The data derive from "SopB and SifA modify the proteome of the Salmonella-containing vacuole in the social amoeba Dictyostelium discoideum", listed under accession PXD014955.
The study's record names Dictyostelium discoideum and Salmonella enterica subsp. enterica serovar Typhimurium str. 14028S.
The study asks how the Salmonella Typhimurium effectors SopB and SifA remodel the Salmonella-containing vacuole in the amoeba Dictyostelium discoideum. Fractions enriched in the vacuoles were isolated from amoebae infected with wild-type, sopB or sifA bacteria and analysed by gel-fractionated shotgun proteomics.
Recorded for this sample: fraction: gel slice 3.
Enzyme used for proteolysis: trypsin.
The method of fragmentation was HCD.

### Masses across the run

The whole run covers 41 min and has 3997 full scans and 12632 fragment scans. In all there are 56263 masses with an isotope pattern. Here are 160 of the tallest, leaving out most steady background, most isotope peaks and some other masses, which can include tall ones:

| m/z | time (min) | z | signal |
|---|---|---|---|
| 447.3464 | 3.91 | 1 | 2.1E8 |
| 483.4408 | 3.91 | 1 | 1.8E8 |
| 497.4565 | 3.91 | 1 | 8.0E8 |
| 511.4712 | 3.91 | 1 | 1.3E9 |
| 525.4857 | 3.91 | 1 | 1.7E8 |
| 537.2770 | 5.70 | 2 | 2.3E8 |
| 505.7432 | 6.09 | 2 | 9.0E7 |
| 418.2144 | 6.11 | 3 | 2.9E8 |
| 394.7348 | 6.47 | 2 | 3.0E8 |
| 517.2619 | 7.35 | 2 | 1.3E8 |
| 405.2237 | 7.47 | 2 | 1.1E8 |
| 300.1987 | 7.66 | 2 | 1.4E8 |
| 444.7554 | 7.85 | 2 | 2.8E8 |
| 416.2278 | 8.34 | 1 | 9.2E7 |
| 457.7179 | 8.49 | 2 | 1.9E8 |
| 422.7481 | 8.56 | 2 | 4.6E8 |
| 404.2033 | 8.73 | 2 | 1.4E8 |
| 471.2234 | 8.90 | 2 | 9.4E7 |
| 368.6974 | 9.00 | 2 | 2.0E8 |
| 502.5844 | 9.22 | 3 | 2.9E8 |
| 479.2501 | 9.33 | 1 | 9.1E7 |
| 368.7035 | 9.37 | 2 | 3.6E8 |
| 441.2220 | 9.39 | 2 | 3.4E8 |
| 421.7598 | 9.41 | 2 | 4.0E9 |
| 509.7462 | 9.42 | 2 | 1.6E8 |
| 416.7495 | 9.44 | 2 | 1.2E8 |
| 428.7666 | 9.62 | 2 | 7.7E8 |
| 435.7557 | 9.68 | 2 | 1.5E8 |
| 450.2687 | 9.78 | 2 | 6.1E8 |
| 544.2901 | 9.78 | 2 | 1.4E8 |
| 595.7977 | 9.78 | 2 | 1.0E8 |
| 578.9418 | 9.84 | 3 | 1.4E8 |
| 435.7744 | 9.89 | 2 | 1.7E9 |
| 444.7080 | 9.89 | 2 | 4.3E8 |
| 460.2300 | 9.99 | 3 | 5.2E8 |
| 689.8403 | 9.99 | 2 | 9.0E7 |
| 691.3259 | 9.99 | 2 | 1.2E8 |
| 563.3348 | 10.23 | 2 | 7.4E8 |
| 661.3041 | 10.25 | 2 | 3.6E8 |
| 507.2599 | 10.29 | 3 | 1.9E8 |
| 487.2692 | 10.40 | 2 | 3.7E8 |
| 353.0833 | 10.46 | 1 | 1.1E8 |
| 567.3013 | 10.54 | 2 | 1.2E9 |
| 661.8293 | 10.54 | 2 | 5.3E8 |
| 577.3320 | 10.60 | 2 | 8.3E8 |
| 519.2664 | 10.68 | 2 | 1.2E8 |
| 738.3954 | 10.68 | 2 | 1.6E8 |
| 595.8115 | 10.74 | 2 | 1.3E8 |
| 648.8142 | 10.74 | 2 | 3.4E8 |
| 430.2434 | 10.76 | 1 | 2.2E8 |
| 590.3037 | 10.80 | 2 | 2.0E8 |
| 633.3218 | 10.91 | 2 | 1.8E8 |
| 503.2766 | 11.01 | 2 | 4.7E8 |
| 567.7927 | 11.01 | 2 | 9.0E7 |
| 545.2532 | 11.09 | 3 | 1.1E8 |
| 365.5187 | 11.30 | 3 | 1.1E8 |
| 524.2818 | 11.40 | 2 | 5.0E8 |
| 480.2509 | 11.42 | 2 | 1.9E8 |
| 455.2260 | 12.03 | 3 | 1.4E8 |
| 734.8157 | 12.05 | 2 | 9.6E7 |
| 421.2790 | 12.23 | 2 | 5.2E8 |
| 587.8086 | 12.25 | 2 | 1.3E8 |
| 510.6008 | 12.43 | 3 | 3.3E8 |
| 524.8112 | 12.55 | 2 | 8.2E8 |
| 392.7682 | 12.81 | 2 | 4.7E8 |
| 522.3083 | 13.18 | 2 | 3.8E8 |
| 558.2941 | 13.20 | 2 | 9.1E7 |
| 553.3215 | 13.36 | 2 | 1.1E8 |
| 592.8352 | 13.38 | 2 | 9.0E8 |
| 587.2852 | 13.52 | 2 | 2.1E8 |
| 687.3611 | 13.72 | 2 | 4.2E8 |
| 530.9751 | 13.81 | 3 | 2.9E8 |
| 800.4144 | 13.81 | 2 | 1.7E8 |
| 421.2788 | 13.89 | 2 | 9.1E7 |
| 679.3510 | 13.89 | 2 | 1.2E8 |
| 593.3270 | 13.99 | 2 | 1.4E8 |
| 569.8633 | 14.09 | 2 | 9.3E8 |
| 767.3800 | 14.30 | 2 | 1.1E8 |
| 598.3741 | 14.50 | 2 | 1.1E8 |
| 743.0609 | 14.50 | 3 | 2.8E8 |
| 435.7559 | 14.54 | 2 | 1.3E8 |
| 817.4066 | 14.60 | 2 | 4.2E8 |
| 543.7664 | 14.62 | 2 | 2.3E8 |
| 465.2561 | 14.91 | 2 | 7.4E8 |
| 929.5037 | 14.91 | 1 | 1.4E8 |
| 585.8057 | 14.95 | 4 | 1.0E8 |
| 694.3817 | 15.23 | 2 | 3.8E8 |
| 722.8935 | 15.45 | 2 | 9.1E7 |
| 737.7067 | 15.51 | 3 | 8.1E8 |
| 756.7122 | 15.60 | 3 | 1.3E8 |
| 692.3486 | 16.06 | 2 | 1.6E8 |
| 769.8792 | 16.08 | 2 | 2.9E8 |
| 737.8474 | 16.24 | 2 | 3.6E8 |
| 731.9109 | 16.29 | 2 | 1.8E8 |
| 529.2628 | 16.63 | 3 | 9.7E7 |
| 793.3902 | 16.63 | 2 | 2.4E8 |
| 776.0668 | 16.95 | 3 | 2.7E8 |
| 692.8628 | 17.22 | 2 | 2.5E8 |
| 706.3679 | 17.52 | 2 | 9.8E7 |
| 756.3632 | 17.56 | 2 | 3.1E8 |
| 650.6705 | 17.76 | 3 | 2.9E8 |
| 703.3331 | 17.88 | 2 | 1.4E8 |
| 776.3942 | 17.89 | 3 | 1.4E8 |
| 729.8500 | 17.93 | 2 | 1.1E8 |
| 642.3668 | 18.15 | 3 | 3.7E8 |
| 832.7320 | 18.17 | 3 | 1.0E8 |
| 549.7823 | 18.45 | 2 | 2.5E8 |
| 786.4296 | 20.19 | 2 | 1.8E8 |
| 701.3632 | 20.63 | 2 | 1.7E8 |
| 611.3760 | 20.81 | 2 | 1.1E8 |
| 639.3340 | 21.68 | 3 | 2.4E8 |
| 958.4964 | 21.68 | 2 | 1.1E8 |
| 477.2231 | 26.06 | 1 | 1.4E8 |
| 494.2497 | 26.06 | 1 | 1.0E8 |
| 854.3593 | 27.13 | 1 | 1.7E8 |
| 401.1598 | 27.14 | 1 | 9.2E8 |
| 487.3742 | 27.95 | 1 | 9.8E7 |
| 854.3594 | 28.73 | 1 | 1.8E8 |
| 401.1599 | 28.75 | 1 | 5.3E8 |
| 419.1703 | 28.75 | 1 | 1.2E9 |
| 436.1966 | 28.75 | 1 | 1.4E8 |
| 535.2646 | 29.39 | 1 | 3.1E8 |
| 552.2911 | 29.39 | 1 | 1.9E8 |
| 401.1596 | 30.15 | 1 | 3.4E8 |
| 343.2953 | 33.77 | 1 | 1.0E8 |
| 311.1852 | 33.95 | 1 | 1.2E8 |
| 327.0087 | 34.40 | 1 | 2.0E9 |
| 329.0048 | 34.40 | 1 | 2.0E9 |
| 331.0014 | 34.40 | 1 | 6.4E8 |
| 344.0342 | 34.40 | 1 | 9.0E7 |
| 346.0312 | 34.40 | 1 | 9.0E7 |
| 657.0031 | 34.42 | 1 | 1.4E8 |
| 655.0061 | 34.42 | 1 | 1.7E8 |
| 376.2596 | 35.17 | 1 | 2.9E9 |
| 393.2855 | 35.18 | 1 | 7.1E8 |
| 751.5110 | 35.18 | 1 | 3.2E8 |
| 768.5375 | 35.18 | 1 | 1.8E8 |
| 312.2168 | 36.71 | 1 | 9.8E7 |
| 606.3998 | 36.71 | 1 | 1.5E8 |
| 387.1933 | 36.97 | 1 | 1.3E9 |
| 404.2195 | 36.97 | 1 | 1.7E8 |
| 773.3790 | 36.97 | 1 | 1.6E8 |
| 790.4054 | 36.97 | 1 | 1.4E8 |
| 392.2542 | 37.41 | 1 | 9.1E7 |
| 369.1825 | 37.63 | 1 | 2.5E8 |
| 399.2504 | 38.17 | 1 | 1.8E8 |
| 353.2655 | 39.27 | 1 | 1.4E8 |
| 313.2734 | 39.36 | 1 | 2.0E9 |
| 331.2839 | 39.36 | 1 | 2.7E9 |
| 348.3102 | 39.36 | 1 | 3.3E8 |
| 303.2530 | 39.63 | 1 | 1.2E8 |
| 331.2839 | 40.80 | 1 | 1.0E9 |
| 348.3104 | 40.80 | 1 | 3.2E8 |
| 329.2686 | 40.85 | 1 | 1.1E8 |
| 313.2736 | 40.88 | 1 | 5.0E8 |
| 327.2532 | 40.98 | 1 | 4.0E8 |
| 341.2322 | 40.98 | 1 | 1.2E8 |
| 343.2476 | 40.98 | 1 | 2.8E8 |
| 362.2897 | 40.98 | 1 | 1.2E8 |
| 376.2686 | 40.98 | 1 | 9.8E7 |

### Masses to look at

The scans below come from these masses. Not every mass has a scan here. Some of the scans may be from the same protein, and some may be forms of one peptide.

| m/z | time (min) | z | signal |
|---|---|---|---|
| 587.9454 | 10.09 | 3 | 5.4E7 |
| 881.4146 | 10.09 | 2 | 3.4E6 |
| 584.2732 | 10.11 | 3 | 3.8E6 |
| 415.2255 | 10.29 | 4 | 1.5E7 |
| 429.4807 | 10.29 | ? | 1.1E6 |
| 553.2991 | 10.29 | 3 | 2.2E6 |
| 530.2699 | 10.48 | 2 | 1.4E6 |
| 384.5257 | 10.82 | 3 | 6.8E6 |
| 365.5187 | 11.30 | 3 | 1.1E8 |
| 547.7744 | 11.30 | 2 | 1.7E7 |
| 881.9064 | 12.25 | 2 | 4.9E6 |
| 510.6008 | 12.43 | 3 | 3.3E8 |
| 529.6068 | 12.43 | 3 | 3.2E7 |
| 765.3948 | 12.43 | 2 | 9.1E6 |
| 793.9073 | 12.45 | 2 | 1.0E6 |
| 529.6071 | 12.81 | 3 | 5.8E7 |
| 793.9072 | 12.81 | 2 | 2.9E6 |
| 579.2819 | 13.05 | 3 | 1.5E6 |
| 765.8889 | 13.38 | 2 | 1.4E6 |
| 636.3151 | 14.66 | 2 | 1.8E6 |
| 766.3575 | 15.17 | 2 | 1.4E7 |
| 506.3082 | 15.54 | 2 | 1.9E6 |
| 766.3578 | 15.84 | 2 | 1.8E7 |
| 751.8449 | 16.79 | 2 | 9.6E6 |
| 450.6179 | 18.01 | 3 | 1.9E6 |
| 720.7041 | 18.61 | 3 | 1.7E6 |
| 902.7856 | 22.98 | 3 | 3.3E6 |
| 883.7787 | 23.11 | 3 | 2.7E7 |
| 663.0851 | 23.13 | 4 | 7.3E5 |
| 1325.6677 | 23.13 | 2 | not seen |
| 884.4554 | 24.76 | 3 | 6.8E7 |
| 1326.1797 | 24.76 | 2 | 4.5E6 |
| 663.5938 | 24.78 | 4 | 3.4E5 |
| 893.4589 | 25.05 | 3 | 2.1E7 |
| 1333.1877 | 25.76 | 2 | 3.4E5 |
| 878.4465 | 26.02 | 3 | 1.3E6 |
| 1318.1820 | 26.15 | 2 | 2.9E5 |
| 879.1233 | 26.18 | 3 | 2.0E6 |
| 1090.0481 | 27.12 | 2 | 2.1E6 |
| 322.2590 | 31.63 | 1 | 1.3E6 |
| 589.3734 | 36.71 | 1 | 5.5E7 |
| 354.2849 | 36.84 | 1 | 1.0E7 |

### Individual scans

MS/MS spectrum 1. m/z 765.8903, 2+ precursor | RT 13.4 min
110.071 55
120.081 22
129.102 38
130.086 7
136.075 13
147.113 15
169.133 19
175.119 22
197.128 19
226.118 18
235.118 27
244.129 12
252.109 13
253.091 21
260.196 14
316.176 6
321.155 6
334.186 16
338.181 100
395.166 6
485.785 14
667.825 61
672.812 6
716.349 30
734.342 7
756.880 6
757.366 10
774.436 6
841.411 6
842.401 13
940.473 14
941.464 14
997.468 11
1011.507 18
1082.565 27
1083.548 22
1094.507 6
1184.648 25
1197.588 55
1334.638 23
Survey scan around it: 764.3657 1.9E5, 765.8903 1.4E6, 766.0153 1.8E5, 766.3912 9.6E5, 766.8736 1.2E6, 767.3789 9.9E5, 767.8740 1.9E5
Marked peaks:
y1	175.12
y2	338.18
y6	841.41
y7	940.47
y8	1011.51
y9	1082.57
y10	1197.59
y11	1334.64
y11²⁺	667.83
y12²⁺	716.35
b2	197.13
b3	334.19
y2-NH3	321.16
b3-H2O	316.18
a2	169.13
p-H2O²⁺	756.88
p-NH3²⁺	757.37
PH internal	235.12
HN[Deamidated] internal	253.09
HN[Deamidated]AA internal	395.17
Imm-H	110.07
Imm-F	120.08
Imm-Y	136.08
Sequence: VPHN[Deamidated]AAVQIFDYR, 50% / VPHNAAVQ[Deamidated]IFDYR, 45%

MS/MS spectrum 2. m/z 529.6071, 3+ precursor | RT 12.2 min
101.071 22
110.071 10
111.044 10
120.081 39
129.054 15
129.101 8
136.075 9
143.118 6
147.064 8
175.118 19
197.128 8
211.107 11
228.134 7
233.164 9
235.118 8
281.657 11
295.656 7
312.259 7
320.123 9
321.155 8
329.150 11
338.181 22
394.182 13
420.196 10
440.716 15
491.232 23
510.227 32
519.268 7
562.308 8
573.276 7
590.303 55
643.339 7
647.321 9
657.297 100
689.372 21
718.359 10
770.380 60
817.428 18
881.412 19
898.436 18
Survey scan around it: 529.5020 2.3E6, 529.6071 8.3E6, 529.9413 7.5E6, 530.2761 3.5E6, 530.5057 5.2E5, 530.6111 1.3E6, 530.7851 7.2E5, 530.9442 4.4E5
Marked peaks:
y1	175.12
y2	338.18
y3	510.23
y4	657.30
y4²⁺	329.15
y5	770.38
y6	898.44
b2	197.13
b5	519.27
b6	590.30
b6²⁺	295.66
b7	689.37
b8	817.43
y2-NH3	321.16
y6-NH3	881.41
y6-H2O²⁺	440.72
b6-NH3	573.28
a6	562.31
VQ internal	228.13
PH internal	235.12
FD[Carbamidomethyl] internal	320.12
HNAA internal	394.18
PHNA internal	420.20
PHNAA internal	491.23
Imm-Q	101.07
Imm-H	110.07
Imm-F	120.08
Imm-Y	136.08
Sequence: VPHNAAVQIFD[Carbamidomethyl]YR, 90%

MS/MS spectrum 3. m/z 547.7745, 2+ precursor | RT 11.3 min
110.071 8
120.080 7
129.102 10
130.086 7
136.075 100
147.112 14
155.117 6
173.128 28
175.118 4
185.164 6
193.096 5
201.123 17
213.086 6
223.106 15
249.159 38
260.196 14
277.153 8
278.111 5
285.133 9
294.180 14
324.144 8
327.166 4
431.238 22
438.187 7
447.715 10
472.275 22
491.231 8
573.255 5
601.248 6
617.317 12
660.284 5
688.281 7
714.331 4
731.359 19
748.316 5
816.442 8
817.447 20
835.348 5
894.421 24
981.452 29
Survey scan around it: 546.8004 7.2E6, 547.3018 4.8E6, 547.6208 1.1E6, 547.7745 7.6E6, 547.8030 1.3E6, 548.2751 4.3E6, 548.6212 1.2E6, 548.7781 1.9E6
Marked peaks:
y1	147.11
y2	294.18
y3	431.24
y4	617.32
y5	731.36
y6	894.42
y6²⁺	447.72
y7	981.45
y7²⁺	491.23
b2	201.12
y1-H2O	129.10
y1-NH3	130.09
y2-NH3	277.15
y5-NH3	714.33
a2	173.13
YN internal	278.11
HF internal	285.13
WH internal	324.14
NWH internal	438.19
YNWH internal	601.25
Imm-H	110.07
Imm-F	120.08
Imm-Y	136.08
Sequence: LSYNWHFK, 99%

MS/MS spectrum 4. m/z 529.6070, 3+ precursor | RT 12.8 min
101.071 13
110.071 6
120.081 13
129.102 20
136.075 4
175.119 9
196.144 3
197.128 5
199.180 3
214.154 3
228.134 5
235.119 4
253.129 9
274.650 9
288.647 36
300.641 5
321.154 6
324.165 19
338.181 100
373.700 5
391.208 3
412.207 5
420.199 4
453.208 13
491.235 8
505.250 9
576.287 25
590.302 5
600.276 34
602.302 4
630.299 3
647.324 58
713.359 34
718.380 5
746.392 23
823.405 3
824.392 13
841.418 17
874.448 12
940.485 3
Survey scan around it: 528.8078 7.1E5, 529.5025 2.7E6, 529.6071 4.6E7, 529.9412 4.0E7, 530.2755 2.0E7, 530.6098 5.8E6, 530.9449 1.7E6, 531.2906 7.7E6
Same precursor as scan 2. A modification may sit on another residue here, which would move the fragments between the two sites. Recurring here: that scan's b2, y1 and y2.
Marked peaks:
y1	175.12
y2	338.18
y3	453.21
y4	600.28
y4²⁺	300.64
y5	713.36
y6	841.42
y7	940.49
b2	197.13
b3	391.21
b4	505.25
b4²⁺	253.13
b5	576.29
b5²⁺	288.65
b6	647.32
b6²⁺	324.17
b7	746.39
b7²⁺	373.70
b8	874.45
y2-NH3	321.15
y6-H2O	823.41
y6-NH3	824.39
y6-H2O²⁺	412.21
b6-NH3	630.30
VQ internal	228.13
Imm-Q	101.07
Imm-H	110.07
Imm-F	120.08
Imm-Y	136.08
Sequence: VPH[Carbamidomethyl]NAAVQIFDYR, 60% / [Carbamidomethyl]-VPHNAAVQIFDYR, 10% / something unlisted, 30%

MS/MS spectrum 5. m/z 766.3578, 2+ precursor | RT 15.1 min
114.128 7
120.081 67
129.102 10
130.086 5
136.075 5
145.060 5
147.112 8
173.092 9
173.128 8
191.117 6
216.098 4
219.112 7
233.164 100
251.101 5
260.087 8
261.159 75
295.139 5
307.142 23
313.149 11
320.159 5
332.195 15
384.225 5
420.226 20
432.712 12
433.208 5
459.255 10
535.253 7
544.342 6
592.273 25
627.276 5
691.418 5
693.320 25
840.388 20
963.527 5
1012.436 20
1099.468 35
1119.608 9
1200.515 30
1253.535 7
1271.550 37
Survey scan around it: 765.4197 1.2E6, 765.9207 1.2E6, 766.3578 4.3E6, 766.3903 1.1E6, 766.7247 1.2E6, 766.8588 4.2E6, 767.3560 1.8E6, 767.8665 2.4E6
Marked peaks:
y1	147.11
y2	307.14
y3	420.23
y4	535.25
y5	592.27
y6	693.32
y7	840.39
y8	1012.44
y9	1099.47
y10	1200.52
y11	1271.55
b2	261.16
b3	332.20
y1-H2O	129.10
y1-NH3	130.09
y11-H2O	1253.54
y11-H2O²⁺	627.28
a2	233.16
AT internal	173.09
FA-CO internal	191.12
FA internal	219.11
SD[Carbamidomethyl] internal	260.09
FAT internal	320.16
Imm-F	120.08
Sequence: LFATSD[Carbamidomethyl]FTGDLC[Carbamidomethyl]K, 90%

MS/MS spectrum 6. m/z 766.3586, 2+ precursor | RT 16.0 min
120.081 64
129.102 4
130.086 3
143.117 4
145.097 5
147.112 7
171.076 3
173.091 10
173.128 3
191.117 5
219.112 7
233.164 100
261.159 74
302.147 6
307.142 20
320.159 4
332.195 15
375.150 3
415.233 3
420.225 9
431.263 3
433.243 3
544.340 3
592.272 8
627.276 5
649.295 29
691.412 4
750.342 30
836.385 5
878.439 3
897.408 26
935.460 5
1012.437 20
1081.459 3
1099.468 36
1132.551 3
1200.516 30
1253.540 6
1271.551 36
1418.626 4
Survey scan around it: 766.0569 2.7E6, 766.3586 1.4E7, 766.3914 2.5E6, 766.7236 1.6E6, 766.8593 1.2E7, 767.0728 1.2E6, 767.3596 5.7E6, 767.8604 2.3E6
Same precursor as scan 5. A modification may sit on another residue here, which would move the fragments between the two sites. Recurring here: scan 5's b3, y1, y2, y3, y8, y9, y10 and y11.
Marked peaks:
y1	147.11
y2	307.14
y3	420.23
y4	592.27
y5	649.30
y6	750.34
y7	897.41
y8	1012.44
y9	1099.47
y10	1200.52
y11	1271.55
y12	1418.63
b2	261.16
b3	332.20
b4	433.24
y1-H2O	129.10
y1-NH3	130.09
y9-H2O	1081.46
y11-H2O	1253.54
y11-H2O²⁺	627.28
b4-H2O	415.23
a2	233.16
AT-CO internal	145.10
AT internal	173.09
FA-CO internal	191.12
FA internal	219.11
FAT-H2O internal	302.15
FAT internal	320.16
ATSD internal	375.15
Imm-F	120.08
Sequence: LFATSDFTGD[Carbamidomethyl]LC[Carbamidomethyl]K, 90%

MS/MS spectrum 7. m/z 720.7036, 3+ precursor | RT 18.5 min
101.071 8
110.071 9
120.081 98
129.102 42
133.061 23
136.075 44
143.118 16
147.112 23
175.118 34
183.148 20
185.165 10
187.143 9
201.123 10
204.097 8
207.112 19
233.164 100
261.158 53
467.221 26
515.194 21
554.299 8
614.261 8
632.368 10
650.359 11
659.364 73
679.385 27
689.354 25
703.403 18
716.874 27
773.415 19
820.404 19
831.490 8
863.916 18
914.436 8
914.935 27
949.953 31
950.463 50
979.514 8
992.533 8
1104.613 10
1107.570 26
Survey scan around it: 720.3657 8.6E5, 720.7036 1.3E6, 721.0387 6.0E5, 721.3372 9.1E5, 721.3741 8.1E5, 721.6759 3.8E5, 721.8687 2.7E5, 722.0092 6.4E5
Marked peaks:
y1	175.12
y6	632.37
y7	703.40
y8	831.49
y10	1104.61
y13²⁺	689.35
y15²⁺	820.40
y16²⁺	863.92
y17²⁺	914.44
y18²⁺	949.95
b2	261.16
a2	233.16
SL internal	201.12
Imm-F	120.08
y17²⁺ 13C	914.94
Sequence: LFATSDFTGDLC[Carbamidomethyl]KATGSLVR at M+1, 90%

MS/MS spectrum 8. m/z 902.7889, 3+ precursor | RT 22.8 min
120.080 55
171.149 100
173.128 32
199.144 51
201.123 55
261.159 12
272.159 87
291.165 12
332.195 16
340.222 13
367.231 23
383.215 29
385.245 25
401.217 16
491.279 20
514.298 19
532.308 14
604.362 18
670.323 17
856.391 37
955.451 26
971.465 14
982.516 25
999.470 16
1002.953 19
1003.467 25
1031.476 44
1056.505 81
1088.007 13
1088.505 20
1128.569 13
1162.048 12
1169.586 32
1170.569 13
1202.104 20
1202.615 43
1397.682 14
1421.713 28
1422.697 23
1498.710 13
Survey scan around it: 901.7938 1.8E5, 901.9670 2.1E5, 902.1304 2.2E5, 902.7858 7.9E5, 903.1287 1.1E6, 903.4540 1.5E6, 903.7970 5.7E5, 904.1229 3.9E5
Marked peaks:
y3	383.22
y6	670.32
y7	856.39
y8	955.45
y9	1056.51
y10	1169.59
y12	1397.68
y17²⁺	1002.95
y18²⁺	1031.48
y19²⁺	1088.01
b2	201.12
b3	272.16
b4	385.25
b5	532.31
b4-H2O	367.23
b5-H2O	514.30
a2	173.13
LF internal	261.16
ALF internal	332.20
Imm-F	120.08
y19²⁺ 13C	1088.51
Sequence: SLALFLGPDFM[Oxidation]TDLITVE[Carbamidomethyl]TADHAR, 85% / something unlisted, 15%

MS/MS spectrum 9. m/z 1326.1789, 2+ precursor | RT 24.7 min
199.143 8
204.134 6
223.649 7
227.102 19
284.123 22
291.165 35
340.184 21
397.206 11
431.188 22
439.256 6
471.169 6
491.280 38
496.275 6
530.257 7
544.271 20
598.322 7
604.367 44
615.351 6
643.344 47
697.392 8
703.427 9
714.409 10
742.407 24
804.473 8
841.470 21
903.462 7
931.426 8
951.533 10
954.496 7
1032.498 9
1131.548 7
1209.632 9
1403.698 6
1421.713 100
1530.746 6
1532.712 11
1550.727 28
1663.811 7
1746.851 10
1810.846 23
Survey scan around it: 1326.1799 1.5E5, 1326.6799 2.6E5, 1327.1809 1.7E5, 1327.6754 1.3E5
Marked peaks:
y2	204.13
y3	291.17
y5	491.28
y6	604.37
y7	703.43
y8	804.47
y9	951.53
y11	1209.63
y13	1421.71
y14	1550.73
y15	1663.81
y16	1810.85
b2	199.14
b7	742.41
b8	841.47
y13-H2O	1403.70
y14-H2O	1532.71
a7	714.41
PE internal	227.10
GPE internal	284.12
PEL internal	340.18
GPEL internal	397.21
FGPE internal	431.19
EPDE internal	471.17
Sequence: VVFGPELVM[Oxidation]LEPDEEFTVLSLSGK, 99%

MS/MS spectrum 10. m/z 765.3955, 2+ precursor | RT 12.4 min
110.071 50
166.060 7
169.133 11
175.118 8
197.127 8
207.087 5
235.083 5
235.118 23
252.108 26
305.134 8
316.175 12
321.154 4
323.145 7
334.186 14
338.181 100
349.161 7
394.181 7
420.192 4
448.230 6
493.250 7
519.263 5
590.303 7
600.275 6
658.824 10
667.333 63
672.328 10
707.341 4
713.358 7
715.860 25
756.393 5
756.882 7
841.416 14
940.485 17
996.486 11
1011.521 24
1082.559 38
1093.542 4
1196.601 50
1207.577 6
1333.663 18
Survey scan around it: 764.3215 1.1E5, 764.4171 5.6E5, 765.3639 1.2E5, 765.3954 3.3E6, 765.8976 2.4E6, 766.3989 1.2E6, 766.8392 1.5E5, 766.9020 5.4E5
Relative to scan 2, the neutral mass is about 57.02 Da lighter. Shared peaks include scan 2's b2, b5, b6, y1 and y2. Shifted by that mass: scan 2's y4 to 600.28, y5 to 713.36, y6 to 841.42.
Marked peaks:
y1	175.12
y2	338.18
y4	600.28
y5	713.36
y6	841.42
y7	940.49
y8	1011.52
y9	1082.56
y10	1196.60
y11	1333.66
y11²⁺	667.33
y12²⁺	715.86
b2	197.13
b3	334.19
b4	448.23
b5	519.26
b6	590.30
y2-NH3	321.15
y11-NH3²⁺	658.82
y12-NH3²⁺	707.34
b3-H2O	316.18
a2	169.13
p-H2O²⁺	756.39
p-NH3²⁺	756.88
PH internal	235.12
HN internal	252.11
HNA internal	323.15
PHN internal	349.16
HNAA internal	394.18
Imm-H	110.07
Sequence: VPHNAAVQIFDYR, 99%

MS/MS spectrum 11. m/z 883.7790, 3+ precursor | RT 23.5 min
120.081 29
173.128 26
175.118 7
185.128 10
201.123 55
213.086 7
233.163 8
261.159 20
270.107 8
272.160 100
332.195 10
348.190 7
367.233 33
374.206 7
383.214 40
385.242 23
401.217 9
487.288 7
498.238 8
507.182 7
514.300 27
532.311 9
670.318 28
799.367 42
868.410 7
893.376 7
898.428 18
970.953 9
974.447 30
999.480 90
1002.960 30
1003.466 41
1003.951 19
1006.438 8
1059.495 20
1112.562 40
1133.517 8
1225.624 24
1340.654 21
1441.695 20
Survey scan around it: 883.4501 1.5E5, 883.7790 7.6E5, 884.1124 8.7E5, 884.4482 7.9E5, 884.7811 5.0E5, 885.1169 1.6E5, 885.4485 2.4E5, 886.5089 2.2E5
Against scan 8, this peptide measures about 57.03 Da lighter. The peaks in common include that scan's b2, b3, b4, b5, y3 and y6. Shifted by that mass: scan 8's y7 to 799.37, y8 to 898.43, y9 to 999.48, y10 to 1112.56, y12 to 1340.65.
Marked peaks:
y1	175.12
y3	383.21
y4	498.24
y6	670.32
y7	799.37
y8	898.43
y9	999.48
y10	1112.56
y11	1225.62
y12	1340.65
y13	1441.70
y15²⁺	868.41
y17²⁺	974.45
y18²⁺	1002.96
y19²⁺	1059.50
b2	201.12
b3	272.16
b4	385.24
b5	532.31
b4-H2O	367.23
b5-H2O	514.30
a2	173.13
LA internal	185.13
PD internal	213.09
LF-CO internal	233.16
LF internal	261.16
GPD internal	270.11
ALF internal	332.20
Imm-F	120.08
y18²⁺ 13C	1003.47
Sequence: SLALFLGPDFM[Oxidation]TDLITVETADHAR, 99%

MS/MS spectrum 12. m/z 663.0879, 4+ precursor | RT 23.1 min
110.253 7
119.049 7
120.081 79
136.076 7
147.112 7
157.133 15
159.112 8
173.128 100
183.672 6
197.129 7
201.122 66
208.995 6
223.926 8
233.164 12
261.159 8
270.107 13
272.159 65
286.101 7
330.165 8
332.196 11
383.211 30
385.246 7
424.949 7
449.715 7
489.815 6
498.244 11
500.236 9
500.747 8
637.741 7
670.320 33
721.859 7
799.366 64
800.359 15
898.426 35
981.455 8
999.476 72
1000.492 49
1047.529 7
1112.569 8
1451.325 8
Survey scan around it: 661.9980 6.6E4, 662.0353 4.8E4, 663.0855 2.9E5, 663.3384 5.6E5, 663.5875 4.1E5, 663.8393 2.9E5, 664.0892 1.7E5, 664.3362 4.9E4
Same neutral mass as scan 11, in a different charge state and at about the same time. The peaks in common include scan 11's b4, y3, y4, y6, y7, y8, y9 and y10.
Marked peaks:
y3	383.21
y4	498.24
y6	670.32
y7	799.37
y8	898.43
y8²⁺	449.72
y9	999.48
y9²⁺	500.24
y10	1112.57
b2	201.12
b3	272.16
b4	385.25
y9-H2O	981.46
a2	173.13
LF-CO internal	233.16
LF internal	261.16
GPD internal	270.11
TDL internal	330.17
ALF internal	332.20
Imm-F	120.08
Sequence: SLALFLGPDFM[Oxidation]TDLITVETADHAR, 90%

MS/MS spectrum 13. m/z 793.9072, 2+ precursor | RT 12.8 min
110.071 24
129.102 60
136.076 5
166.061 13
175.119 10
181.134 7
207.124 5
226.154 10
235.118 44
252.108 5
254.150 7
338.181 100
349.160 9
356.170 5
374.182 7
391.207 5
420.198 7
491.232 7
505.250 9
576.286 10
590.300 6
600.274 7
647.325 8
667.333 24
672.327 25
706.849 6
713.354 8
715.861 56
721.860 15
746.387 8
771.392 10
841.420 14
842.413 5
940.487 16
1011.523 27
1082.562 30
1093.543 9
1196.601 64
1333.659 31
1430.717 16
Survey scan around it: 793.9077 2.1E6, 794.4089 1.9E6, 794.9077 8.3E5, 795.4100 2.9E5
Against scan 10, this peptide measures about 57.02 Da heavier. Recurring here: scan 10's y6, y7, y8, y9, y10, y11, y11²⁺ and y12²⁺. Shifted by that mass: that scan's b2 to 254.15, b3 to 391.21, b4 to 505.25, b5 to 576.29, b6 to 647.33.
Marked peaks:
y1	175.12
y2	338.18
y4	600.27
y5	713.35
y6	841.42
y7	940.49
y8	1011.52
y9	1082.56
y10	1196.60
y11	1333.66
y11²⁺	667.33
y12	1430.72
y12²⁺	715.86
b2	254.15
b3	391.21
b4	505.25
b5	576.29
b6	647.33
b7	746.39
b12²⁺	706.85
a1	129.10
a2	226.15
PH-CO internal	207.12
PH internal	235.12
HN internal	252.11
PHN internal	349.16
PHNA internal	420.20
PHNAA internal	491.23
PHNAAV internal	590.30
Imm-H	110.07
Imm-Y	136.08
Sequence: [Carbamidomethyl]-VPHNAAVQIFDYR, 80% / something unlisted, 20%

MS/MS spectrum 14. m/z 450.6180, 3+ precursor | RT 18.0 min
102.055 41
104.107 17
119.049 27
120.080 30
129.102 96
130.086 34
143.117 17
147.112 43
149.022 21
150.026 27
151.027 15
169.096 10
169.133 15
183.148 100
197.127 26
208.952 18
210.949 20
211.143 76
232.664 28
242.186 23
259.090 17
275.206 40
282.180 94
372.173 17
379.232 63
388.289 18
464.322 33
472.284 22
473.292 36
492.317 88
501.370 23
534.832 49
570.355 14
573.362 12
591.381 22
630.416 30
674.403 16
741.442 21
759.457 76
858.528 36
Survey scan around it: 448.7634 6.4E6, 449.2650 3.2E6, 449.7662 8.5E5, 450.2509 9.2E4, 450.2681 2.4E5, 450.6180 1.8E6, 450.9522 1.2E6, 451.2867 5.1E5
Marked peaks:
y1	147.11
y2	275.21
y3	388.29
y4	501.37
y5	630.42
y6	759.46
y7	858.53
y9²⁺	534.83
y10²⁺	570.36
b2	211.14
b3	282.18
b4	379.23
b5	492.32
b6	591.38
y1-H2O	129.10
y1-NH3	130.09
y6-H2O	741.44
a2	183.15
a5	464.32
AP internal	169.10
LK internal	242.19
EE internal	259.09
EEL internal	372.17
Imm-E	102.06
Sequence: PLAPIVEELLKK, 99%

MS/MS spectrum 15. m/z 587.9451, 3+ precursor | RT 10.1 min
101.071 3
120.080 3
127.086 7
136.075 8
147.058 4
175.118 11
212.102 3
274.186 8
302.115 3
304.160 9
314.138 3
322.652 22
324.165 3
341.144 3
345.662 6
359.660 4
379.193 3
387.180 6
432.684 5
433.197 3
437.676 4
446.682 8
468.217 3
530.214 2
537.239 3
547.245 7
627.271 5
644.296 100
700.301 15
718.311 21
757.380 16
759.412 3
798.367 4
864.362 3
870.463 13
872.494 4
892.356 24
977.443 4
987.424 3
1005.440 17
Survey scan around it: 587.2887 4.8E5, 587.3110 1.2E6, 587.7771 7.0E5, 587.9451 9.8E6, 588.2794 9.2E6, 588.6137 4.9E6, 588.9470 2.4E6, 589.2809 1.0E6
Marked peaks: none made
Sequence: no reliable match

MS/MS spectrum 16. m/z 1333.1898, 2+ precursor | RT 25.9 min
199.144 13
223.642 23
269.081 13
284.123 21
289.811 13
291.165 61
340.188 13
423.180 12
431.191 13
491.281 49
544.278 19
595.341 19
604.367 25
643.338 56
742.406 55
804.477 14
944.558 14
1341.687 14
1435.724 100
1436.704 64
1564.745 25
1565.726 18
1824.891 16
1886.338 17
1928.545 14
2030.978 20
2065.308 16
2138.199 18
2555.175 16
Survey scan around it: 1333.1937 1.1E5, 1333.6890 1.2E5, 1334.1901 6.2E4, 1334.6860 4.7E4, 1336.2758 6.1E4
Marked peaks: none made
Sequence: not identified

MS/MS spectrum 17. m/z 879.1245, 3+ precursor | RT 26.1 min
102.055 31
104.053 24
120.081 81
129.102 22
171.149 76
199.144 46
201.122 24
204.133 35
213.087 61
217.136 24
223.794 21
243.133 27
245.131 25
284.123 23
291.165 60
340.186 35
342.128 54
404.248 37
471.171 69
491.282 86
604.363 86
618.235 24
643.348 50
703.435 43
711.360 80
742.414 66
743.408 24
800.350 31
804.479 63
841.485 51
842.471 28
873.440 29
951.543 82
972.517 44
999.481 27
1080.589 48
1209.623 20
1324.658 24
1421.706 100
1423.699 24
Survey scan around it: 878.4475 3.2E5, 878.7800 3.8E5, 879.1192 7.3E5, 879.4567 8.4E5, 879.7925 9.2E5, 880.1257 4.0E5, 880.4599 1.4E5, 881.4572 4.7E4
Relative to scan 9, this peptide measures about 15.99 Da lighter. Shared peaks include scan 9's y3, y5, y6, y7, y8, y9, y11 and y13.
Marked peaks:
y2	204.13
y3	291.17
y4	404.25
y5	491.28
y6	604.36
y7	703.44
y8	804.48
y9	951.54
y10	1080.59
y11	1209.62
y12	1324.66
y13	1421.71
y13²⁺	711.36
b2	199.14
b7	742.41
b8	841.49
b9	972.52
y1-H2O	129.10
a2	171.15
p-NH3³⁺	873.44
TV internal	201.12
PD internal	213.09
ML-CO internal	217.14
EL internal	243.13
ML internal	245.13
GPE internal	284.12
PEL internal	340.19
EPD internal	342.13
EPDE internal	471.17
PDEEF internal	618.24
Imm-E	102.06
Imm-M	104.05
Imm-F	120.08
Sequence: VVFGPELVMLEPDEEFTVLSLSGK, 99%

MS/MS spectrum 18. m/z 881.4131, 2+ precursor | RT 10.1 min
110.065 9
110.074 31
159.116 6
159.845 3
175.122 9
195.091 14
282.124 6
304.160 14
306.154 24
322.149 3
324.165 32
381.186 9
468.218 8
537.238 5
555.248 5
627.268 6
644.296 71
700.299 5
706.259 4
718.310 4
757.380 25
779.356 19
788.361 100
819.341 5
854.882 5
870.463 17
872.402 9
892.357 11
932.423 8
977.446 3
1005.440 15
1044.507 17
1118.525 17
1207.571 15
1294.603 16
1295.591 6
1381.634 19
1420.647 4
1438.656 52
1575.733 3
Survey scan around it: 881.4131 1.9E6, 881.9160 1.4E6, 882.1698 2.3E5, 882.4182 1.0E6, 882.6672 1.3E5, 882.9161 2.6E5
Marked peaks: none made
Sequence: no reliable match

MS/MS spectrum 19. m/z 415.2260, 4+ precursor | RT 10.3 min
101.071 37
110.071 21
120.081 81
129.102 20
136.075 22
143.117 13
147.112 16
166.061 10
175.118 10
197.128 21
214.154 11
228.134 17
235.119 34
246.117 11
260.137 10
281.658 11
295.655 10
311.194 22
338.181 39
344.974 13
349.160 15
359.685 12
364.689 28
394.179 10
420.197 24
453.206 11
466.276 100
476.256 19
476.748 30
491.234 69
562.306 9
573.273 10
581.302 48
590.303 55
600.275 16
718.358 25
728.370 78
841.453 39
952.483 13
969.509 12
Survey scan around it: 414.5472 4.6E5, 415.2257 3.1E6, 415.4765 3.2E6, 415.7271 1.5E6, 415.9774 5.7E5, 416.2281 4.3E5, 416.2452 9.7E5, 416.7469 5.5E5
Against scan 2, this peptide measures about 71.08 Da heavier. Shared peaks include scan 2's b2, b6 and b6²⁺. Shifted by that mass, divided by the ion's charge: that scan's y3 to 581.30 (y4 here), y4 to 728.37 (y5 here), y4²⁺ to 364.69 (y5²⁺ here), y5 to 841.45 (y6 here), y6 to 969.51 (y7 here).
Marked peaks:
y1	147.11
y3	466.28
y4	581.30
y5	728.37
y5²⁺	364.69
y6	841.45
y7	969.51
b2	197.13
b5²⁺	260.14
b6	590.30
b6²⁺	295.66
y1-H2O	129.10
y7-NH3	952.48
y7-H2O²⁺	476.26
y7-NH3²⁺	476.75
b6-NH3	573.27
a6	562.31
VQ internal	228.13
PH internal	235.12
PHN internal	349.16
HNAA internal	394.18
PHNA internal	420.20
PHNAA internal	491.23
Imm-Q	101.07
Imm-H	110.07
Imm-F	120.08
Imm-Y	136.08
Sequence: VPHNAAVQIFDYRK, 99%

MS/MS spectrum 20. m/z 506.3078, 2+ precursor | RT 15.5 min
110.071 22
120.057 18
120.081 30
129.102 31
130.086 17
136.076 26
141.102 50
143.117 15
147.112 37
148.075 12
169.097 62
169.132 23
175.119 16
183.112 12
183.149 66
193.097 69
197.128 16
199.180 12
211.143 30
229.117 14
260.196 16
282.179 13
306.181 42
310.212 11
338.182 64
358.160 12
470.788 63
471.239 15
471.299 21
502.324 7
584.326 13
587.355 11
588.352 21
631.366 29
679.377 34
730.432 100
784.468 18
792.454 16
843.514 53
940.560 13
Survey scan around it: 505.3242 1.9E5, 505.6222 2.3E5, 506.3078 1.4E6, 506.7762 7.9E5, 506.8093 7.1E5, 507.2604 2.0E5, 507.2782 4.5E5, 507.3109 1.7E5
Marked peaks:
y1	147.11
y2	260.20
y4	502.32
y5	631.37
y6	730.43
y7	843.51
y8	940.56
y8²⁺	470.79
b2	169.10
b3	282.18
y1-H2O	129.10
y1-NH3	130.09
a2	141.10
PI-CO internal	183.15
PI internal	211.14
VE internal	229.12
PIV internal	310.21
VEE internal	358.16
Sequence: APIVEELLK, 99%

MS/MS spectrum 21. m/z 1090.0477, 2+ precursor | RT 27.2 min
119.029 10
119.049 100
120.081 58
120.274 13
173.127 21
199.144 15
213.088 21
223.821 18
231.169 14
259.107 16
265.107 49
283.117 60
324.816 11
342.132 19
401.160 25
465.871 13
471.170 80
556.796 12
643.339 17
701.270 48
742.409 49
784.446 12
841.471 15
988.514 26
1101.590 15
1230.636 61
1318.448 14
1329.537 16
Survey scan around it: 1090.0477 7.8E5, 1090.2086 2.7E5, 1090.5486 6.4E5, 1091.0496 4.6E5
Relative to scan 9, this peptide measures about 472.26 Da lighter. The peaks in common include that scan's b2, b7 and b8. Shifted by that mass: that scan's y7 to 231.17 (y2 here).
Marked peaks:
y2	231.17
b2	199.14
b7	742.41
b8	841.47
b9	988.51
b10	1101.59
b11	1230.64
EPDE internal	471.17
Imm-F	120.08
Sequence: VVFGPELVM[Oxidation]LEPDEEFTVL, 90%

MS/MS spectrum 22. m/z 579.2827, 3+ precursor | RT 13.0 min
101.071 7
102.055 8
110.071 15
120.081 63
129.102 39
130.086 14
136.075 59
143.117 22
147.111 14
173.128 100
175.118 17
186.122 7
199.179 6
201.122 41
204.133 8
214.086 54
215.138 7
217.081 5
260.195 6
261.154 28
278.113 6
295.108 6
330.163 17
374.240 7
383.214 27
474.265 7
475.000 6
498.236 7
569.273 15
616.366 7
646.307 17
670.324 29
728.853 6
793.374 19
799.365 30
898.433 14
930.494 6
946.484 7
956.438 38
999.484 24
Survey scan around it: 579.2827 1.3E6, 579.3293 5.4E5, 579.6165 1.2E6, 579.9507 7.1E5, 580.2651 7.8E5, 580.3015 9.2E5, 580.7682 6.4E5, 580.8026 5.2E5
Against scan 11, this peptide measures about 913.49 Da lighter. The peaks in common include scan 11's y1, y3, y4, y6, y7, y8 and y9.
Marked peaks:
y1	175.12
y3	383.21
y4	498.24
y5	569.27
y6	670.32
y7	799.37
y8	898.43
y9	999.48
b2	295.11
TDL internal	330.16
Imm-E	102.06
Imm-H	110.07
Imm-F	120.08
Sequence: FM[Oxidation]TDLITVETADHAR, 99%

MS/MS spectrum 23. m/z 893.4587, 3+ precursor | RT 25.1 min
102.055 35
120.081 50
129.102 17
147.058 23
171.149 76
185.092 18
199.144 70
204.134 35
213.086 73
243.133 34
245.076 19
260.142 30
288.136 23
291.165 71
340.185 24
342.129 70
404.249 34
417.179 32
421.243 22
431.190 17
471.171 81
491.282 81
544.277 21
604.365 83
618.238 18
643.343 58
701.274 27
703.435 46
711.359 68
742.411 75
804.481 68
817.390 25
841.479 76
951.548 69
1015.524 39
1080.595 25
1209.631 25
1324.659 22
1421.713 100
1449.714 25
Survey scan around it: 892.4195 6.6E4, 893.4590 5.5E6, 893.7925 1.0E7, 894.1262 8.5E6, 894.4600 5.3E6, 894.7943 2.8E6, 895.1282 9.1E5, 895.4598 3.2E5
Marked peaks: none made
Sequence: unknown

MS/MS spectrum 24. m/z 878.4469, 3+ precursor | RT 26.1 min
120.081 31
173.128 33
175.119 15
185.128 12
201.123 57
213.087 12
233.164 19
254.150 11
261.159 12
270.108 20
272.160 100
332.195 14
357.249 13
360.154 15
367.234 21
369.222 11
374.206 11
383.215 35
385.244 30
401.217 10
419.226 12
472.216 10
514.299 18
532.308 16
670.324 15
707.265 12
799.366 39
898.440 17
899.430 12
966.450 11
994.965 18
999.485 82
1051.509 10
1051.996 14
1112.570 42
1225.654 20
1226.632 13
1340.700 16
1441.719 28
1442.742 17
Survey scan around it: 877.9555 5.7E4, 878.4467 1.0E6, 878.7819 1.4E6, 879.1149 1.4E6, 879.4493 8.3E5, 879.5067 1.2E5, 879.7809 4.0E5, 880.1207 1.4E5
Compared with scan 11, the neutral mass is about 16.00 Da lighter. Shared peaks include that scan's y1, y3, y6, y7, y8, y9, y10 and y13. Shifted by that mass, divided by the ion's charge: that scan's y17²⁺ to 966.45, y18²⁺ to 994.97, y19²⁺ to 1051.51.
Marked peaks:
y1	175.12
y3	383.22
y6	670.32
y7	799.37
y8	898.44
y9	999.49
y10	1112.57
y11	1225.65
y12	1340.70
y13	1441.72
y17²⁺	966.45
y18²⁺	994.97
y19²⁺	1051.51
b2	201.12
b3	272.16
b4	385.24
b5	532.31
b3-H2O	254.15
b4-H2O	367.23
b5-H2O	514.30
a2	173.13
a4	357.25
LA internal	185.13
PD internal	213.09
LF-CO internal	233.16
LF internal	261.16
GPD internal	270.11
ALF internal	332.20
PDF internal	360.15
PDFMTD internal	707.27
Imm-F	120.08
Sequence: SLALFLGPDFMTDLITVETADHAR, 99%

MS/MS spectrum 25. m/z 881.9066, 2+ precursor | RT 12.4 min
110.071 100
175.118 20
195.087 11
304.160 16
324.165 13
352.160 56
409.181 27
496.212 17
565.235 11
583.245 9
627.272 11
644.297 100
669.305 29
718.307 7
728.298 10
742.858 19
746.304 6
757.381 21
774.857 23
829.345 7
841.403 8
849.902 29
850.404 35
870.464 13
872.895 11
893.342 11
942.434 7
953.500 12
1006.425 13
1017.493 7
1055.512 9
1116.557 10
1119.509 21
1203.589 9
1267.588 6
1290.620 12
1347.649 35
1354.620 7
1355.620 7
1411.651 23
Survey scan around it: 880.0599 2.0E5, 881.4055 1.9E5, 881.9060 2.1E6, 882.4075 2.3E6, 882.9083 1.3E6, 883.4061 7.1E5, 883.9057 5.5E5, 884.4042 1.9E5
Marked peaks:
y1	175.12
y2	304.16
y5	644.30
y6	757.38
y7	870.46
y8	1017.49
y10	1267.59
y11	1354.62
y12	1411.65
y13²⁺	774.86
b3	352.16
b4	409.18
b5	496.21
b6	583.25
b7	746.30
b8	893.34
b9	1006.43
b10	1119.51
y5-NH3	627.27
y8-CH4SO	953.50
y9-CH4SO	1116.56
y10-CH4SO	1203.59
y11-CH4SO	1290.62
y11-NH3²⁺	669.31
y12-CH4SO	1347.65
y13-CH4SO²⁺	742.86
b6-H2O	565.24
b7-H2O	728.30
b8-CH4SO	829.35
b9-CH4SO	942.43
b10-CH4SO	1055.51
a3	324.17
a7	718.31
p-CH4SO²⁺	849.90
p-H2O²⁺	872.90
HG internal	195.09
Imm-H	110.07
p-CH4SO²⁺ 13C	850.40
y11 13C	1355.62
Sequence: [Formyl]-SVHGSSYM[Oxidation]LLPNEER, 80% / S[Formyl]VHGSSYM[Oxidation]LLPNEER, 10%

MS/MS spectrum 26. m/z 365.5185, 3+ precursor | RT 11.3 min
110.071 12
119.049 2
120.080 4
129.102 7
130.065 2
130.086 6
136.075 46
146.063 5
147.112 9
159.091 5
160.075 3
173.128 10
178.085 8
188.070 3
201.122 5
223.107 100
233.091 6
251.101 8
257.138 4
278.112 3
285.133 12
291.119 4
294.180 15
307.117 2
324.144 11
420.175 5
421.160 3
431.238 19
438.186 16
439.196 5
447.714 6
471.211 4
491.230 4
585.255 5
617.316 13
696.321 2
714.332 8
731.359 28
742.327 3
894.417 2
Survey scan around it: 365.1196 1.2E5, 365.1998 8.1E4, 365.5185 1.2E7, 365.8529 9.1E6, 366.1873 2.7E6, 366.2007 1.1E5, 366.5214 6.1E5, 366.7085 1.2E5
Same neutral mass as scan 3, at another charge and at about the same time. Shared peaks include scan 3's y1, y2, y3, y4, y5, y6, y6²⁺ and y7²⁺.
Marked peaks:
y1	147.11
y2	294.18
y3	431.24
y4	617.32
y5	731.36
y6	894.42
y6²⁺	447.71
y7²⁺	491.23
b2	201.12
y1-H2O	129.10
y1-NH3	130.09
y5-NH3	714.33
y6-NH3²⁺	439.20
a2	173.13
SY-CO internal	223.11
SY-H2O internal	233.09
SY internal	251.10
HF-CO internal	257.14
YN internal	278.11
HF internal	285.13
WH internal	324.14
NWH internal	438.19
WHF internal	471.21
NWHF internal	585.26
Imm-H	110.07
Imm-F	120.08
Imm-Y	136.08
Imm-W	159.09
Sequence: LSYNWHFK, 99%

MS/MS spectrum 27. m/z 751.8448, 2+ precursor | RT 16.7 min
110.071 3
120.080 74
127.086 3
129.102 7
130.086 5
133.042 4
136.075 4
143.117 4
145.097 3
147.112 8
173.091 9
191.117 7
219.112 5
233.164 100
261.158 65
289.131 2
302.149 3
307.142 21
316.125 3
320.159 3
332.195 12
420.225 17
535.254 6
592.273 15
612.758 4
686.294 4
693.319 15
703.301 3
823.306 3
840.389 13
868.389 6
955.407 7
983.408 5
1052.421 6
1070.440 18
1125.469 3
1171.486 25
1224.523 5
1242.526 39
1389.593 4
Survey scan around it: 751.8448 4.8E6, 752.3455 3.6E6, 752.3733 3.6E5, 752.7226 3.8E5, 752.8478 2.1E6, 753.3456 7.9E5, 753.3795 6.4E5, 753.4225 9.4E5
Relative to scan 5, this peptide measures about 29.03 Da lighter. Shared peaks include that scan's b3, y1, y2, y3, y4, y5, y6 and y7. Shifted by that mass: that scan's y9 to 1070.44, y10 to 1171.49, y11 to 1242.53.
Marked peaks:
y1	147.11
y2	307.14
y3	420.23
y4	535.25
y5	592.27
y6	693.32
y7	840.39
y8	955.41
y9	1070.44
y10	1171.49
y11	1242.53
y12	1389.59
b2	261.16
b3	332.20
y1-H2O	129.10
y1-NH3	130.09
y2-H2O	289.13
y9-H2O	1052.42
y11-H2O	1224.52
y11-H2O²⁺	612.76
y12-H2O²⁺	686.29
a2	233.16
AT-CO internal	145.10
AT internal	173.09
FA-CO internal	191.12
FA internal	219.11
FAT-H2O internal	302.15
FAT internal	320.16
Imm-F	120.08
Imm-C(cam)	133.04
Sequence: LFATS[Formyl]DFTGDLC[Carbamidomethyl]K, 85% / something unlisted, 15%

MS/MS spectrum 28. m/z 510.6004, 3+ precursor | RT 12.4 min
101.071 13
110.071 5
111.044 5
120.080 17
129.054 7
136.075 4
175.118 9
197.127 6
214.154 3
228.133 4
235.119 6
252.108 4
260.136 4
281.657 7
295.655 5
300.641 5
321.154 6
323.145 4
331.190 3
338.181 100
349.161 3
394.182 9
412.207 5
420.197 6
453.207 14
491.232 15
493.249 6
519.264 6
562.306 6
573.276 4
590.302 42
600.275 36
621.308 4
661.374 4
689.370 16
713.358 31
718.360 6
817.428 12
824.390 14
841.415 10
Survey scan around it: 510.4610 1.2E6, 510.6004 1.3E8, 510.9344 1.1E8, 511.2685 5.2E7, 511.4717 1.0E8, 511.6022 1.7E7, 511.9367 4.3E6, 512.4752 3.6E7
Same neutral mass as scan 10, in a different charge state and at about the same time. Recurring here: scan 10's b2, b5, b6, y1, y2, y4, y5 and y6.
Marked peaks:
y1	175.12
y2	338.18
y3	453.21
y4	600.28
y4²⁺	300.64
y5	713.36
y6	841.42
b2	197.13
b5	519.26
b5²⁺	260.14
b6	590.30
b6²⁺	295.66
b7	689.37
b8	817.43
y2-NH3	321.15
y6-NH3	824.39
y6-H2O²⁺	412.21
b6-NH3	573.28
a6	562.31
a7	661.37
VQ internal	228.13
PH internal	235.12
HN internal	252.11
HNA internal	323.15
PHN internal	349.16
HNAA internal	394.18
PHNA internal	420.20
PHNAA internal	491.23
Imm-Q	101.07
Imm-H	110.07
Imm-F	120.08
Imm-Y	136.08
Sequence: VPHNAAVQIFDYR, 99%

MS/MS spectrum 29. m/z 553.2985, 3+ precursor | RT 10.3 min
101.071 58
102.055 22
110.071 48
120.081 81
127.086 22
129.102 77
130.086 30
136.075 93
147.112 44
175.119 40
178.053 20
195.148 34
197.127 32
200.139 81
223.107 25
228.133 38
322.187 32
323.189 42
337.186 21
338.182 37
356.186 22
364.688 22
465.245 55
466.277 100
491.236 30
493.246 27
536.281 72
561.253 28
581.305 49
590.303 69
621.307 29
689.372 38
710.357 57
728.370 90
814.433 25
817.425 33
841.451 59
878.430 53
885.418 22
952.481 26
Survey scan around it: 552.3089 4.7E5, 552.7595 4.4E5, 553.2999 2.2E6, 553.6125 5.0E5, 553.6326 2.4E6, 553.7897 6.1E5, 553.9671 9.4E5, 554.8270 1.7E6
The same neutral mass as scan 19, at another charge and at about the same time. Shared peaks include scan 19's b2, b6, y1, y3, y4, y5, y5²⁺ and y6.
Marked peaks:
y1	147.11
y3	466.28
y4	581.31
y5	728.37
y5²⁺	364.69
y6	841.45
b2	197.13
b6	590.30
b7	689.37
b8	817.43
y1-H2O	129.10
y1-NH3	130.09
y5-H2O	710.36
y7-NH3	952.48
VQ-CO internal	200.14
VQ internal	228.13
PHNAA internal	491.24
Imm-Q	101.07
Imm-H	110.07
Imm-F	120.08
Imm-Y	136.08
Sequence: VPHNAAVQIFDYRK, 99%

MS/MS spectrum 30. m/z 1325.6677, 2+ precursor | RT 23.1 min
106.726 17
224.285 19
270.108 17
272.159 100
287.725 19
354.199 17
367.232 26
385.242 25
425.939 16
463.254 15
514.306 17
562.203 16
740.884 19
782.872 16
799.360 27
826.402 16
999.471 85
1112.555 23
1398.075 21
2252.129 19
Marked peaks:
y7	799.36
y9	999.47
y10	1112.56
b3	272.16
b4	385.24
b4-H2O	367.23
b5-H2O	514.31
GPD internal	270.11
Sequence: SLALFLGPDFM[Oxidation]TDLITVETADHAR at M+1, 60% / something unlisted, 40%

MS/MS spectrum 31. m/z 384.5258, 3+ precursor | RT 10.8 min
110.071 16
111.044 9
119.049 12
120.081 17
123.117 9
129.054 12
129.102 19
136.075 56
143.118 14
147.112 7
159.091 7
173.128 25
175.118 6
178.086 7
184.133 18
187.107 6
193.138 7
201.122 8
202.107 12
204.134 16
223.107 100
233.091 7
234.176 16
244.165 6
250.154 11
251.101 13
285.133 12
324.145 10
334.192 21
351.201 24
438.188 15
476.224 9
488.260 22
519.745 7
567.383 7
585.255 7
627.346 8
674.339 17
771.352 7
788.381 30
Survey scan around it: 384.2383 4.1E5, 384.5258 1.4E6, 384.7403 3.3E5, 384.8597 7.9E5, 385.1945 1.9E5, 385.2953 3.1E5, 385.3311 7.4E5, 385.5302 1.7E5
Compared with scan 3, this peptide measures about 57.02 Da heavier. Recurring here: that scan's b2. Shifted by that mass: scan 3's y1 to 204.13, y2 to 351.20, y3 to 488.26, y4 to 674.34, y5 to 788.38.
Marked peaks:
y1	204.13
y2	351.20
y3	488.26
y4	674.34
y5	788.38
y6²⁺	476.22
y7²⁺	519.75
b2	201.12
y1-NH3	187.11
y5-NH3	771.35
a2	173.13
SY-CO internal	223.11
SY-H2O internal	233.09
SY internal	251.10
HF internal	285.13
WH internal	324.15
NWH internal	438.19
NWHF internal	585.26
Imm-H	110.07
Imm-F	120.08
Imm-Y	136.08
Imm-W	159.09
Sequence: LSYNWHFK[Carbamidomethyl], 55% / LSYNWH[Carbamidomethyl]FK, 10% / something unlisted, 35%

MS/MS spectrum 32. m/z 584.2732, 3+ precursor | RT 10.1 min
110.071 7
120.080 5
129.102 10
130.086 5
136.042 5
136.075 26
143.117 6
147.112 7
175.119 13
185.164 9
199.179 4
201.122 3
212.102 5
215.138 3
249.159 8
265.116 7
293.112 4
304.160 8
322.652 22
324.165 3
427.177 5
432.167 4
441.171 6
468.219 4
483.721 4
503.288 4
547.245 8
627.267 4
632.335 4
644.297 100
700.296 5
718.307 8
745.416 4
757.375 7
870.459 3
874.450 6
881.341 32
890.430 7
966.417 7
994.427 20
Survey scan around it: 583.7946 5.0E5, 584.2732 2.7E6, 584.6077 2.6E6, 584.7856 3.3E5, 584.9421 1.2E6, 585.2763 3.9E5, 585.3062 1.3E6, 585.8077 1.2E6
Marked peaks:
y1	175.12
y2	304.16
y4	547.25
y5	644.30
y5²⁺	322.65
y6	757.38
y7	870.46
b3	324.17
b5	468.22
b7	718.31
b8	881.34
b8²⁺	441.17
b9	994.43
y4-H2O²⁺	265.12
y5-NH3	627.27
b7-H2O	700.30
b8-H2O²⁺	432.17
PN internal	212.10
Imm-H	110.07
Imm-Y	136.08
Sequence: SVHGSSYM[Dioxidation]LLPNEER, 90%

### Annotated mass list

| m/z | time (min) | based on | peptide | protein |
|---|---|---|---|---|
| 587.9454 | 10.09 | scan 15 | no label | - |
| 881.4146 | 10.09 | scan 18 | no label | - |
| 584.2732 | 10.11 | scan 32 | SVHGSSYM[Dioxidation]LLPNEER | mvpB |
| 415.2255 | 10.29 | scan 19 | VPHNAAVQIFDYRK | mvpB |
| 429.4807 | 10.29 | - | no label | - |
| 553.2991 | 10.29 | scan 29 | VPHNAAVQIFDYRK | mvpB |
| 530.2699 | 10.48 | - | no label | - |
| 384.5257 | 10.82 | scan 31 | LSYNWHFK[Carbamidomethyl] (uncertain) | mvpB, if the peptide is right |
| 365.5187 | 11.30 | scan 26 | LSYNWHFK | mvpB |
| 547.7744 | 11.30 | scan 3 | LSYNWHFK | mvpB |
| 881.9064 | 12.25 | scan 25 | [Formyl]-SVHGSSYM[Oxidation]LLPNEER (site uncertain) | mvpB |
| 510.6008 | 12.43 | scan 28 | VPHNAAVQIFDYR | mvpB |
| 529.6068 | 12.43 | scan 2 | VPHNAAVQIFD[Carbamidomethyl]YR | mvpB |
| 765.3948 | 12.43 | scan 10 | VPHNAAVQIFDYR | mvpB |
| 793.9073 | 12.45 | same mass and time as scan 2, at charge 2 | VPHNAAVQIFD[Carbamidomethyl]YR | mvpB |
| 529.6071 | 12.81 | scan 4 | VPH[Carbamidomethyl]NAAVQIFDYR (uncertain) | mvpB, if the peptide is right |
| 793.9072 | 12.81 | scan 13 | [Carbamidomethyl]-VPHNAAVQIFDYR (uncertain) | mvpB, if the peptide is right |
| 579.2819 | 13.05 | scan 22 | FM[Oxidation]TDLITVETADHAR | mvpB |
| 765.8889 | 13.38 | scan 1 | VPHN[Deamidated]AAVQIFDYR (site uncertain) | mvpB |
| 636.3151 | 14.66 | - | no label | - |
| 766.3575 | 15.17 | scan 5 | LFATSD[Carbamidomethyl]FTGDLC[Carbamidomethyl]K | mvpB |
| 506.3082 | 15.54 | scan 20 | APIVEELLK | mvpB |
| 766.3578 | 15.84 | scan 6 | LFATSDFTGD[Carbamidomethyl]LC[Carbamidomethyl]K | mvpB |
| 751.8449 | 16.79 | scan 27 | LFATS[Formyl]DFTGDLC[Carbamidomethyl]K | mvpB |
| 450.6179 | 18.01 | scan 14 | PLAPIVEELLKK | mvpB |
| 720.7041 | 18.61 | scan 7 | LFATSDFTGDLC[Carbamidomethyl]KATGSLVR at M+1 | mvpB |
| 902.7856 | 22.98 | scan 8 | SLALFLGPDFM[Oxidation]TDLITVE[Carbamidomethyl]TADHAR | mvpB |
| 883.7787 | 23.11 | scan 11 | SLALFLGPDFM[Oxidation]TDLITVETADHAR | mvpB |
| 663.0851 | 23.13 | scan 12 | SLALFLGPDFM[Oxidation]TDLITVETADHAR | mvpB |
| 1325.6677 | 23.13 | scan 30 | SLALFLGPDFM[Oxidation]TDLITVETADHAR at M+1 (uncertain) | mvpB, if the peptide is right |
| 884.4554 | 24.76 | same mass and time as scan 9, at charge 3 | VVFGPELVM[Oxidation]LEPDEEFTVLSLSGK | mvpB |
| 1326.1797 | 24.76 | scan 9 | VVFGPELVM[Oxidation]LEPDEEFTVLSLSGK | mvpB |
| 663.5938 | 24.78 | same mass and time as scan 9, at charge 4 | VVFGPELVM[Oxidation]LEPDEEFTVLSLSGK | mvpB |
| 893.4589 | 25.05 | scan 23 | no label | - |
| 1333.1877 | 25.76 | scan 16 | no label | - |
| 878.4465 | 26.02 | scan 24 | SLALFLGPDFMTDLITVETADHAR | mvpB |
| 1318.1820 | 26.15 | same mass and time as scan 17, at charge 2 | VVFGPELVMLEPDEEFTVLSLSGK | mvpB |
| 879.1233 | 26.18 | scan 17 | VVFGPELVMLEPDEEFTVLSLSGK | mvpB |
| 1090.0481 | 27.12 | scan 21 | VVFGPELVM[Oxidation]LEPDEEFTVL | mvpB |
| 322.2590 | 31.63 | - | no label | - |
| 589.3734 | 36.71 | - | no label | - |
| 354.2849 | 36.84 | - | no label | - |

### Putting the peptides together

- Scans 1, 2, 3, 5, 6, 7, 8, 9, 10, 11, 12, 14, 17, 19, 20, 21, 22, 24, 25, 26, 27, 28, 29 and 32: 12 peptides of Major vault protein beta (mvpB, P54659). These scans cover residues 409-423, 427-438, 463-476, 481-504, 514-537, 542-549 and 558-577 of its 846 residues. Scans 4, 13, 30 and 31 may belong here too.